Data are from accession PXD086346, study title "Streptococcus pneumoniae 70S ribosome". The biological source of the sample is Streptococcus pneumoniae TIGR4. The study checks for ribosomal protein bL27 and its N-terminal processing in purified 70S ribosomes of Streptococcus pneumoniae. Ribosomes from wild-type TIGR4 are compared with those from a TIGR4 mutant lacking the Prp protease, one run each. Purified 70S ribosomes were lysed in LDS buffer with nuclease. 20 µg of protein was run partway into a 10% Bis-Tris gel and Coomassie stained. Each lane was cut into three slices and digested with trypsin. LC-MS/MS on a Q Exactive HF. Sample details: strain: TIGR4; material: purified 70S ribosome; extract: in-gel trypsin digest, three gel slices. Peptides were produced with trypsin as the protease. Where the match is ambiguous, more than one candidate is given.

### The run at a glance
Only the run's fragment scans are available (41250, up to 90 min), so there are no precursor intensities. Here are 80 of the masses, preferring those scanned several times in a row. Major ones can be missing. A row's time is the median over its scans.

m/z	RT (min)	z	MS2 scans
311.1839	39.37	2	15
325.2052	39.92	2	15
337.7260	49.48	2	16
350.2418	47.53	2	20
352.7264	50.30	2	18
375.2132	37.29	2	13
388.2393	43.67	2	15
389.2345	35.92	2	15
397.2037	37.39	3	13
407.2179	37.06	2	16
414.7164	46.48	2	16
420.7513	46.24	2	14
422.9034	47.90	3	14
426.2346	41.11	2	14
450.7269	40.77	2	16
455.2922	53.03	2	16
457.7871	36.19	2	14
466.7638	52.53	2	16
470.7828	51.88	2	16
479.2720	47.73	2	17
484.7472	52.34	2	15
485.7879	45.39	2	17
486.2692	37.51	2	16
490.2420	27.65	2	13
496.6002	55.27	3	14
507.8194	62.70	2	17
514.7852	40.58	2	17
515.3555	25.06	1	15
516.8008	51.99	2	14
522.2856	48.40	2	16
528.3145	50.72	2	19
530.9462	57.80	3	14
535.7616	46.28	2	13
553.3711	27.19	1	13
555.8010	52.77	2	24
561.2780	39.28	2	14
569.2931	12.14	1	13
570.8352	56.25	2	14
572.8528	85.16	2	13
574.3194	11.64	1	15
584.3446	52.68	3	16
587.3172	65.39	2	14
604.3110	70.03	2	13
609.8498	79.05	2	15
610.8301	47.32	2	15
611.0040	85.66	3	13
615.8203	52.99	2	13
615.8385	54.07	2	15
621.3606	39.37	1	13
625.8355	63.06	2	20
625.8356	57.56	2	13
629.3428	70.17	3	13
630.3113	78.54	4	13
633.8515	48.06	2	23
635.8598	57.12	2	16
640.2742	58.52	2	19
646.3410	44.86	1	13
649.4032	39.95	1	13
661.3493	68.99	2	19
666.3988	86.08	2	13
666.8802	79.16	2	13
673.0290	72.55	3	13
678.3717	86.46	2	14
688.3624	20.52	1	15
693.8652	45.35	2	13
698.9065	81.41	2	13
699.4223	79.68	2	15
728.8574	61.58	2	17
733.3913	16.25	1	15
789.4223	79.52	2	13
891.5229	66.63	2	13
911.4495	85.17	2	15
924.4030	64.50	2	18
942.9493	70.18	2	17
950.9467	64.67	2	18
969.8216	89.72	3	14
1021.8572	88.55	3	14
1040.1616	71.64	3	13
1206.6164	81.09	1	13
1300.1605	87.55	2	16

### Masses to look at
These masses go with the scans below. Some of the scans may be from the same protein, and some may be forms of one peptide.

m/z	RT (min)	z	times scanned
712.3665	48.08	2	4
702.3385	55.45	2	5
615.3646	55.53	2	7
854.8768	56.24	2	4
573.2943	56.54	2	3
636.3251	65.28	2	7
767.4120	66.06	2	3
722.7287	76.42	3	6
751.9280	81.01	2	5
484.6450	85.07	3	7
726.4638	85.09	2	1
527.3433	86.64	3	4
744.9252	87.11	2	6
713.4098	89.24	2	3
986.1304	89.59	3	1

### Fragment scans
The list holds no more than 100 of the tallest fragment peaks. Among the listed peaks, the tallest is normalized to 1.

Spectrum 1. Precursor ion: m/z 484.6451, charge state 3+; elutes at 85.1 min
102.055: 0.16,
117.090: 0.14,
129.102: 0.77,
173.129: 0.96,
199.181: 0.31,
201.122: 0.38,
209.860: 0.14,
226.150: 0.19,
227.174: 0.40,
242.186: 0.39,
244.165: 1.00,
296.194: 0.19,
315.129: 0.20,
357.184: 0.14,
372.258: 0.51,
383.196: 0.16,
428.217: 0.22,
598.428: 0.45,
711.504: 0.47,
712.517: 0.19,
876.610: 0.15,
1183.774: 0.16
Interpreted peaks: 102.055 (immonium E), 129.102 (y1-18), 173.129 (a2), 199.181 (int. IL-28), 201.122 (b2), 227.174 (int. IL), 242.186 (int. IK), 244.165 (y2), 296.194 (b3-18), 315.129 (int. ANE), 372.258 (y3), 598.428 (y5), 711.504 (y6)
Leading candidate: LSLANEILLIKPK [highly likely]

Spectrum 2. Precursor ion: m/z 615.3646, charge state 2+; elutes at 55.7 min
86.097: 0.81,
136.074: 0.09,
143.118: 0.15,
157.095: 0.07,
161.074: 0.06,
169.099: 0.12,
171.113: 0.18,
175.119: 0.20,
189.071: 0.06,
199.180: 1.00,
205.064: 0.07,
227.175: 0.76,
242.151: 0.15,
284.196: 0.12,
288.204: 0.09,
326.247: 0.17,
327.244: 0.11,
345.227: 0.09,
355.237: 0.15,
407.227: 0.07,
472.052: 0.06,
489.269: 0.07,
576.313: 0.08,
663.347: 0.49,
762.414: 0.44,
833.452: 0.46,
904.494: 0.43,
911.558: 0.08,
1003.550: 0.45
Interpreted peaks: 86.097 (immonium L/I), 143.118 (int. VA-28), 171.113 (int. VA), 175.119 (y1), 199.180 (a2), 227.175 (b2), 242.151 (int. VAA), 284.196 (int. IVA), 326.247 (b3), 355.237 (int. IVAA), 489.269 (y4), 576.313 (y5), 663.347 (y6), 762.414 (y7), 833.452 (y8), 904.494 (y9), 1003.550 (y10)
Leading candidate: IIVAAVSSNLSR [almost certain]

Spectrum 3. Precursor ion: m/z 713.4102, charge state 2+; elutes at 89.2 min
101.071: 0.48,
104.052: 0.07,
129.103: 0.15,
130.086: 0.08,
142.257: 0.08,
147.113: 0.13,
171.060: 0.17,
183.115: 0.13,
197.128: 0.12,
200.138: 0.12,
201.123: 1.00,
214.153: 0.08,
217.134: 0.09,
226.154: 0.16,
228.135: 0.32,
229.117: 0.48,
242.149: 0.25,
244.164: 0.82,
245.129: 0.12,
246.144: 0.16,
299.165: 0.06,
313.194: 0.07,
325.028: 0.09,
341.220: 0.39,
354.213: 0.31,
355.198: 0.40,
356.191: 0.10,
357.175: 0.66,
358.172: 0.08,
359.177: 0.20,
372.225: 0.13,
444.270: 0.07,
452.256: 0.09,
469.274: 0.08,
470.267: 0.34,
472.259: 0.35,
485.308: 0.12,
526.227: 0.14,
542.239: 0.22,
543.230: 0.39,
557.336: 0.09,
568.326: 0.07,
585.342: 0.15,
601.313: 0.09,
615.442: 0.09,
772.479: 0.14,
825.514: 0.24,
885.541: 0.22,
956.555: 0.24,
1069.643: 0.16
Interpreted peaks: 101.071 (immonium Q), 104.052 (immonium M), 129.103 (y1-18), 130.086 (y1-17), 147.113 (y1), 200.138 (int. IN-28), 201.123 (a2), 214.153 (int. LQ-28), 226.154 (y2-18), 228.135 (int. IN), 229.117 (b2), 242.149 (int. LQ), 244.164 (y2), 245.129 (int. LM), 341.220 (int. INL), 354.213 (y3-18), 355.198 (y3-17), 357.175 (b3), 359.177 (int. MIN), 372.225 (y3), 452.256 (b4-18), 469.274 (int. NLLQ), 470.267 (b4), 472.259 (int. LMIN), 485.308 (y4), 601.313 (b5), 825.514 (y7), 956.555 (y8), 1069.643 (y9)
Leading candidate: DLQLMINLLQPK [almost certain]

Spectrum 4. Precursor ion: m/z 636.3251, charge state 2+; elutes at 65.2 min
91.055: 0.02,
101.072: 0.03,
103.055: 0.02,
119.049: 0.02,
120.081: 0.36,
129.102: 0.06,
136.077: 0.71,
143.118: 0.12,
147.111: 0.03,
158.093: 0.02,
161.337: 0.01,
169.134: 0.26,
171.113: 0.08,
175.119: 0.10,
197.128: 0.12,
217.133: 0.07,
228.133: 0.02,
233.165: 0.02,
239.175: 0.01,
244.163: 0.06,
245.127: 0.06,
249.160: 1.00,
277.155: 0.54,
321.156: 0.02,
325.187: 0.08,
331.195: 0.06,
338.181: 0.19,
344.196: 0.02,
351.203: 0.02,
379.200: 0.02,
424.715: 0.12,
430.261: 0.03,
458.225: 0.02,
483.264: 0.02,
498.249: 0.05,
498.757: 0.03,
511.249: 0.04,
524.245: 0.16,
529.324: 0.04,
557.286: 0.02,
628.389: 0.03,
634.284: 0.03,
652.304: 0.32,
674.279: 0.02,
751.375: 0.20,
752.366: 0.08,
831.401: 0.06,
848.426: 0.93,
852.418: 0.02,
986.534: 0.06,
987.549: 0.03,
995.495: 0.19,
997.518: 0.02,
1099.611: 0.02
Interpreted peaks: 101.072 (immonium Q), 120.081 (immonium F), 136.077 (immonium Y), 158.093 (y1-17), 169.134 (int. PV-28), 175.119 (y1), 197.128 (int. PV), 217.133 (int. FP-28), 228.133 (int. VQ), 245.127 (int. FP), 249.160 (a2), 277.155 (b2), 321.156 (y2-17), 325.187 (int. PVQ), 338.181 (y2), 344.196 (int. FPV), 424.715 (y7^2+), 498.249 (y8^2+), 511.249 (int. PVQGE), 524.245 (y4), 652.304 (y5), 751.375 (y6), 831.401 (y7-17), 848.426 (y7), 995.495 (y8)
Leading candidate: YLFPVQGEYR [almost certain]

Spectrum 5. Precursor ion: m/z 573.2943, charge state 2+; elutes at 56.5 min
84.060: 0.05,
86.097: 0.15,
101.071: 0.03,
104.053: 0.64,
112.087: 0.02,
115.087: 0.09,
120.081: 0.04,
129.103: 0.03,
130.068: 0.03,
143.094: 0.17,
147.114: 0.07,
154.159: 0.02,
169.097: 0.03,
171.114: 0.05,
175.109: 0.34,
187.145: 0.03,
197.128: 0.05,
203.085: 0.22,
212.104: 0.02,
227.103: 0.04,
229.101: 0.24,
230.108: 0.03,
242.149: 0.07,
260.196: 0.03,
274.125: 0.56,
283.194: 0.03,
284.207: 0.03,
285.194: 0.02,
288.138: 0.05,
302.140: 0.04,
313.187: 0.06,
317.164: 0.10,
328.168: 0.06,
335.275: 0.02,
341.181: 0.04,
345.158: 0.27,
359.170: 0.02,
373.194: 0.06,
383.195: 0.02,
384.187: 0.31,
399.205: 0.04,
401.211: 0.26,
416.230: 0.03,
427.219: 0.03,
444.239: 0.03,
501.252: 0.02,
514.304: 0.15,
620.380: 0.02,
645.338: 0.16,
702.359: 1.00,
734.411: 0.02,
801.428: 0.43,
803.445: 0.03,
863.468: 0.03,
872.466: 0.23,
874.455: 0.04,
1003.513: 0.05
Interpreted peaks: 86.097 (immonium L/I), 104.053 (immonium M), 112.087 (immonium R-17), 115.087 (a2), 171.114 (int. AV), 203.085 (int. AM), 227.103 (int. PE), 274.125 (b3), 288.138 (int. VGM), 317.164 (a4), 345.158 (b4), 384.187 (y3-17), 399.205 (int. GMLP), 401.211 (y3), 501.252 (b6), 514.304 (y4), 645.338 (y5), 702.359 (y6), 801.428 (y7), 872.466 (y8), 1003.513 (y9)
Leading candidate: AAMAVGMLPER [almost certain]

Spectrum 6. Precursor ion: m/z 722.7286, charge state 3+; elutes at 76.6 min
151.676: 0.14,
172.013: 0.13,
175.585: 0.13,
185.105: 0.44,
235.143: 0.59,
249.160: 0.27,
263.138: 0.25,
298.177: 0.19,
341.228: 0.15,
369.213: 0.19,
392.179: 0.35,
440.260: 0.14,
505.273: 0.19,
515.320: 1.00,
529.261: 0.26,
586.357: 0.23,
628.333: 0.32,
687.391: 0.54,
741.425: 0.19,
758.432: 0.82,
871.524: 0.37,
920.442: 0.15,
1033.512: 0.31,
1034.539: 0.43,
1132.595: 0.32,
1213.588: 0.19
Interpreted peaks: 235.143 (a2), 249.160 (y5-18^2+), 263.138 (b2), 298.177 (int. PSI), 369.213 (int. APSI), 392.179 (b3), 505.273 (b4), 515.320 (y5), 586.357 (y6), 687.391 (y7), 741.425 (y8-17), 758.432 (y8), 871.524 (y9), 920.442 (b8), 1033.512 (b9), 1132.595 (b10)
Leading candidate: YVEIKDGDLVYIATAPSIAK [almost certain]

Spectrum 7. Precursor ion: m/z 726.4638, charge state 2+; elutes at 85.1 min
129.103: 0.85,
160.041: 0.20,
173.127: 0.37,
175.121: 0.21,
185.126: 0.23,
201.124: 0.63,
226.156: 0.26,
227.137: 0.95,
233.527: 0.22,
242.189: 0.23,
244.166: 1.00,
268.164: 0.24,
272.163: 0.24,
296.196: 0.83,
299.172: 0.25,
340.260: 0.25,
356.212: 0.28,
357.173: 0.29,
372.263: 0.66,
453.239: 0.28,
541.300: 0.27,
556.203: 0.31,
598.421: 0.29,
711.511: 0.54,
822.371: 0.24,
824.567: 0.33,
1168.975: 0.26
The same neutral mass as scan 1, at another charge and at about the same time. Shared peaks include that scan's b2, y2, y3, y5 and y6.
Interpreted peaks: 129.103 (y1-18), 173.127 (a2), 201.124 (b2), 226.156 (y2-18), 227.137 (y2-17), 242.189 (int. IK), 244.166 (y2), 272.163 (int. SLA), 296.196 (b3-18), 299.172 (int. LAN), 340.260 (int. ILL), 372.263 (y3), 598.421 (y5), 711.511 (y6)
Leading candidate: LSLANEILLIKPK [highly likely]

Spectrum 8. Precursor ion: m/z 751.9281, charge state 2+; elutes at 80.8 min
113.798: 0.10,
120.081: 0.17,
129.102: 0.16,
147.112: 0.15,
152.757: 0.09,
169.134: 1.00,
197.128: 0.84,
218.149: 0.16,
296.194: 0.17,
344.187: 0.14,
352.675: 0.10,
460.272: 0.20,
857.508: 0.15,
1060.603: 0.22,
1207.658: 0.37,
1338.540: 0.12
Interpreted peaks: 120.081 (immonium F), 129.102 (y1-18), 147.112 (y1), 169.134 (a2), 197.128 (b2), 218.149 (y2), 296.194 (b3), 460.272 (y4), 1060.603 (y10), 1207.658 (y11)
Leading candidate: VPVFGSELTIELAK [highly likely]

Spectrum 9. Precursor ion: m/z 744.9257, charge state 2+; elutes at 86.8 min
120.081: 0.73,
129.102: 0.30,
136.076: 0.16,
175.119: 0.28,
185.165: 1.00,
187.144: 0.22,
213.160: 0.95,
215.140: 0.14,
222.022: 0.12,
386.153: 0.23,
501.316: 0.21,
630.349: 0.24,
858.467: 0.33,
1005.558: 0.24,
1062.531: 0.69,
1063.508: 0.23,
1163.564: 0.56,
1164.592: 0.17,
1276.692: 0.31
Interpreted peaks: 120.081 (immonium F), 175.119 (y1), 185.165 (a2), 187.144 (int. LT-28), 213.160 (b2), 215.140 (int. LT), 501.316 (y4), 858.467 (y7), 1276.692 (y11)
Leading candidate: IVLTGFDIENIVR [highly likely]

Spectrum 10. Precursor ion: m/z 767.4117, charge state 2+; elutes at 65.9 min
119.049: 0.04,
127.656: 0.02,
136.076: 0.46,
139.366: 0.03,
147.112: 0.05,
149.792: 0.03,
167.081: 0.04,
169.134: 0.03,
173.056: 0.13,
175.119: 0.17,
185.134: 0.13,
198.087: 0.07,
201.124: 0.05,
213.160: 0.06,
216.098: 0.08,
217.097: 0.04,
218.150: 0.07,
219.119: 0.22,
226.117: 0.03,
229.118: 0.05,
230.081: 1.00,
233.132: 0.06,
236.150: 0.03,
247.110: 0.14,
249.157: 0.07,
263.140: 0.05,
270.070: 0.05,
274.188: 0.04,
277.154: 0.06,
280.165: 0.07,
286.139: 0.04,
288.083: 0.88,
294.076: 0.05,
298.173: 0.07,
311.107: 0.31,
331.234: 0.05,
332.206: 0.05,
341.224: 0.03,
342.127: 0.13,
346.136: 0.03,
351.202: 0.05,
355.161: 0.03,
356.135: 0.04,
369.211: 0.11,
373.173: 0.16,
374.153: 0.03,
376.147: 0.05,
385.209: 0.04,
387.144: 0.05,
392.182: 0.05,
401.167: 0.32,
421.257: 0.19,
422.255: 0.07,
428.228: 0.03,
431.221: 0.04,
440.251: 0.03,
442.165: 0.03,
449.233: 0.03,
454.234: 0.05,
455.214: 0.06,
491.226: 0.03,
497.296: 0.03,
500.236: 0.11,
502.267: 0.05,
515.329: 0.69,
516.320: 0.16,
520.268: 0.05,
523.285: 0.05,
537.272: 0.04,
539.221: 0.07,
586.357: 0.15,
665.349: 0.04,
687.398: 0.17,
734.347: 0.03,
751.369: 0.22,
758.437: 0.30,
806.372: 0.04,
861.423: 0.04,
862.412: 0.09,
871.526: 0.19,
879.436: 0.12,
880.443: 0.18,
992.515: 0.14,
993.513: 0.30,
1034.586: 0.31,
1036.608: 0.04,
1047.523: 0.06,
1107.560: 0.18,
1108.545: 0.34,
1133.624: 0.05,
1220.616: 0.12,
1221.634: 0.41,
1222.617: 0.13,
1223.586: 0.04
Relative to scan 6, this peptide measures about 632.36 Da lighter. Shared peaks include scan 6's y6, y7, y8 and y9. Shifted by that mass: scan 6's b8 to 288.083 (b3 here), b9 to 401.167 (b4 here), b10 to 500.236 (b5 here).
Interpreted peaks: 136.076 (immonium Y), 147.112 (y1), 173.056 (b2), 201.124 (y2-17), 218.150 (y2), 270.070 (b3-18), 286.139 (int. GDL), 288.083 (b3), 331.234 (y3), 369.211 (int. APSI), 373.173 (a4), 385.209 (int. GDLV), 401.167 (b4), 500.236 (b5), 586.357 (y6), 687.398 (y7), 758.437 (y8), 871.526 (y9), 1034.586 (y10)
Leading candidate: DGDLVYIATAPSIAK [almost certain]
Probably mixed in: YM[Oxidation]IDLQSQDFVR [z=2] - 175.119 (y1), 274.188 (y2), 311.107 (b2), 421.257 (y3), 539.221 (b4), 751.369 (y6), 879.436 (y7), 992.515 (y8)

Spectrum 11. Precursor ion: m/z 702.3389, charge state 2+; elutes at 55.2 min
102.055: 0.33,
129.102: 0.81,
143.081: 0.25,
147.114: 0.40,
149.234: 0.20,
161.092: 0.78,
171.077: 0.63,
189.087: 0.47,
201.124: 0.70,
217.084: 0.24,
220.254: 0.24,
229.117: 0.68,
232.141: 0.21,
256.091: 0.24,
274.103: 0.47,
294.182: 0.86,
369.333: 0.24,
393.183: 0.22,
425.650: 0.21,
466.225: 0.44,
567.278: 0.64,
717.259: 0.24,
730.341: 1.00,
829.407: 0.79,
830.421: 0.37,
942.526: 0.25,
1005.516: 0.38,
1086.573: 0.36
Interpreted peaks: 102.055 (immonium E), 129.102 (y1-18), 147.114 (y1), 161.092 (a2), 171.077 (b2-18), 189.087 (b2), 201.124 (int. SI), 217.084 (int. SE), 256.091 (int. SEG-18), 274.103 (int. SEG), 294.182 (y2), 466.225 (y4), 567.278 (y5), 730.341 (y6), 829.407 (y7)
Leading candidate: TSEGSIVYTGDFK [almost certain]

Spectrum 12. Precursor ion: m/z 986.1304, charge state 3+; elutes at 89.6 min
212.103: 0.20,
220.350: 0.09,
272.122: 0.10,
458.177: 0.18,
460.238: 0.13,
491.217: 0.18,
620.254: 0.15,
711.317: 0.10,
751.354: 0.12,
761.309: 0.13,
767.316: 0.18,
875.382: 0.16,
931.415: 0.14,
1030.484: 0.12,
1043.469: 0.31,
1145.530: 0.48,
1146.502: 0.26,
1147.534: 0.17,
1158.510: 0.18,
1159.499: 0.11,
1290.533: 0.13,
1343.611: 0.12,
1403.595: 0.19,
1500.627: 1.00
Interpreted peaks: 212.103 (int. PN), 272.122 (int. GVD), 491.217 (y4), 620.254 (y5), 761.309 (b6), 931.415 (b8), 1030.484 (b9), 1043.469 (y8), 1145.530 (b10), 1158.510 (y9), 1403.595 (y11), 1500.627 (y12)
Leading candidate: YPENEQLGVDVVIPNMDYLFENSDR [highly likely]

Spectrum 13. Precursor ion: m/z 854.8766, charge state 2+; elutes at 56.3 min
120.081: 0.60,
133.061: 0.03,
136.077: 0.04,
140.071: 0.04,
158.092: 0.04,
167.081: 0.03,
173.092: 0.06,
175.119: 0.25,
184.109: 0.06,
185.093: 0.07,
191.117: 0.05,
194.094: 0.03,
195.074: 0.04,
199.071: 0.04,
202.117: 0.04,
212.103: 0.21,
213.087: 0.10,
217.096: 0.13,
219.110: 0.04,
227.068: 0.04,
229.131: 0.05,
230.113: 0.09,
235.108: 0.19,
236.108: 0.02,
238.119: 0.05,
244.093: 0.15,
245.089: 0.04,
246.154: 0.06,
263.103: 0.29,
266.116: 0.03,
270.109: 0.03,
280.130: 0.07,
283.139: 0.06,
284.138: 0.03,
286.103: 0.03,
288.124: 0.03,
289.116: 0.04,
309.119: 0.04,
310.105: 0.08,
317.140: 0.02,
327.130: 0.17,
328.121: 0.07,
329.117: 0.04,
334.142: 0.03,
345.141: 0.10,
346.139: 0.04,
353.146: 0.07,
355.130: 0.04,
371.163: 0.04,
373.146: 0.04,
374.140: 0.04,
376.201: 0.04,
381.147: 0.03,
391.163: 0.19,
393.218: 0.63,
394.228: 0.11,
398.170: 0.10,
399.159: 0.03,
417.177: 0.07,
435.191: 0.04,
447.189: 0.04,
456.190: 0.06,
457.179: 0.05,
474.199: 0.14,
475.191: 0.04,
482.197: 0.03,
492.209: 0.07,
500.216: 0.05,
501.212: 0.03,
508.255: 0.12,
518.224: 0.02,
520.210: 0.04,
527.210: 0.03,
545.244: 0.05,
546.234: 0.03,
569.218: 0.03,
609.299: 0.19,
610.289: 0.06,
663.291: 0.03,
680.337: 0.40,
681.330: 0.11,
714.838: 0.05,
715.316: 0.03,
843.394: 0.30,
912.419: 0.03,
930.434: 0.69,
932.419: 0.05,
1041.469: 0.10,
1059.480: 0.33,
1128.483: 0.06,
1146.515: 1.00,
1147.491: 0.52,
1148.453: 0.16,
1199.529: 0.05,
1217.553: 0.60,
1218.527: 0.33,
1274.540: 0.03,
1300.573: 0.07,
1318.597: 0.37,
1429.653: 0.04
Interpreted peaks: 120.081 (immonium F), 136.077 (immonium Y), 158.092 (y1-17), 173.092 (int. TA), 175.119 (y1), 202.117 (int. QT-28), 212.103 (int. QT-18), 229.131 (y2-17), 230.113 (int. QT), 235.108 (a2), 244.093 (int. DQ), 245.089 (b2-18), 246.154 (y2), 263.103 (b2), 327.130 (int. DQT-18), 334.142 (int. DFA), 345.141 (int. DQT), 373.146 (b3-18), 374.140 (b3-17), 376.201 (y3-17), 391.163 (b3), 393.218 (y3), 435.191 (int. ATDF), 474.199 (b4-18), 475.191 (b4-17), 492.209 (b4), 508.255 (y4), 545.244 (b5-18), 609.299 (y5), 680.337 (y6), 715.316 (y13-17^2+), 843.394 (y7), 912.419 (y8-18), 930.434 (y8), 1041.469 (y9-18), 1059.480 (y9), 1128.483 (y10-18), 1146.515 (y10), 1199.529 (y11-18), 1217.553 (y11), 1300.573 (y12-18), 1318.597 (y12)
Leading candidate: FDQTASESYATDFAR [almost certain]

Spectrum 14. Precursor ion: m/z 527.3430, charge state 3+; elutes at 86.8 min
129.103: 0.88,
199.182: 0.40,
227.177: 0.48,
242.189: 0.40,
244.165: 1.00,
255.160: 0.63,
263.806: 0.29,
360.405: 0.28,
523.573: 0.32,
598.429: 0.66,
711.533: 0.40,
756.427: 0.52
Interpreted peaks: 129.103 (y1-18), 199.182 (int. IL-28), 227.177 (int. IL), 242.189 (b2), 244.165 (y2), 598.429 (y5), 756.427 (b7)
Leading candidate: KLSLANEILLIKPK [highly likely]

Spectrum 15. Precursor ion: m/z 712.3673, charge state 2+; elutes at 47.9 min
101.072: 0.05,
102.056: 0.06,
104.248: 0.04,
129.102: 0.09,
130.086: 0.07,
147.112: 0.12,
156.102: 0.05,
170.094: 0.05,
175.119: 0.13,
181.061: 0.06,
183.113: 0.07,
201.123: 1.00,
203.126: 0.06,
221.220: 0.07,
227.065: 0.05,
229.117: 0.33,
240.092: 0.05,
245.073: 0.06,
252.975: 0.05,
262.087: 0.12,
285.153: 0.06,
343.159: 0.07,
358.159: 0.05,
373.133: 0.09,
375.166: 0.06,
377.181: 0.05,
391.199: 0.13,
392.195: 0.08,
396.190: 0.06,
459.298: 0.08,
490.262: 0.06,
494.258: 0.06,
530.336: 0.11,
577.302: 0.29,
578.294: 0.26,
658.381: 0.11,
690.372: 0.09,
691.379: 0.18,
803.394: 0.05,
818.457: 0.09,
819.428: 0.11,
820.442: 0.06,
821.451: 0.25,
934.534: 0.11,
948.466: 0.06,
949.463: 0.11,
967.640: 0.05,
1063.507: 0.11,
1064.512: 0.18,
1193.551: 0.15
Interpreted peaks: 101.072 (immonium Q), 102.056 (immonium E), 129.102 (y1-18), 130.086 (y1-17), 147.112 (y1), 201.123 (a2), 229.117 (b2), 285.153 (int. AGGV), 343.159 (b3), 375.166 (int. NM[Oxidation]I), 459.298 (y5), 530.336 (y6), 658.381 (y7), 821.451 (y8), 934.534 (y9)
Leading candidate: VENM[Oxidation]IYQAGGVVK [almost certain]

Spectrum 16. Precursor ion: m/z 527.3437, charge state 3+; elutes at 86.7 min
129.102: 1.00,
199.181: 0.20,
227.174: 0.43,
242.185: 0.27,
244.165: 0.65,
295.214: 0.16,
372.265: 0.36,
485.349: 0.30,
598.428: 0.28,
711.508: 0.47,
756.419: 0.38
Same precursor as scan 14 and at about the same time. Shared peaks include that scan's b2, b7, y2 and y5.
Interpreted peaks: 129.102 (y1-18), 199.181 (int. IL-28), 227.174 (int. IL), 242.185 (b2), 244.165 (y2), 372.265 (y3), 485.349 (y4), 598.428 (y5), 711.508 (y6), 756.419 (b7)
Leading candidate: KLSLANEILLIKPK [almost certain]

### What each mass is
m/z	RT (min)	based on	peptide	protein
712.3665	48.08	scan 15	VENM[Oxidation]IYQAGGVVK	rnjB
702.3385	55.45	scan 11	TSEGSIVYTGDFK	rnjB
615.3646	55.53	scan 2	IIVAAVSSNLSR	rnjB
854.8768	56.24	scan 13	FDQTASESYATDFAR	rnjB
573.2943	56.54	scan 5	AAMAVGMLPER	rnjB
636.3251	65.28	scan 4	YLFPVQGEYR	rnjB
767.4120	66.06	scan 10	DGDLVYIATAPSIAK	rnjB
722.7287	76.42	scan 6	YVEIKDGDLVYIATAPSIAK	rnjB
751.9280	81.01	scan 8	VPVFGSELTIELAK	rnjB
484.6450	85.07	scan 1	LSLANEILLIKPK	rnjB
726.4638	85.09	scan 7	LSLANEILLIKPK	rnjB
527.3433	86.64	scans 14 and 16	KLSLANEILLIKPK	rnjB
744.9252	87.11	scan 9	IVLTGFDIENIVR	rnjB
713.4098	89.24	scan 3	DLQLMINLLQPK	rnjB
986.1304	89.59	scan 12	YPENEQLGVDVVIPNMDYLFENSDR	rnjB

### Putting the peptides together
- Scans 1, 2, 3, 4, 5, 6, 7, 8, 9, 10, 11, 12, 13, 14, 15 and 16: 14 peptides of Ribonuclease J (rnjB, A0A4L1HL03). These scans cover residues 37-61, 87-100, 150-177, 223-234, 249-261, 268-281, 316-335, 342-354, 370-391 and 399-409 of its 553 residues.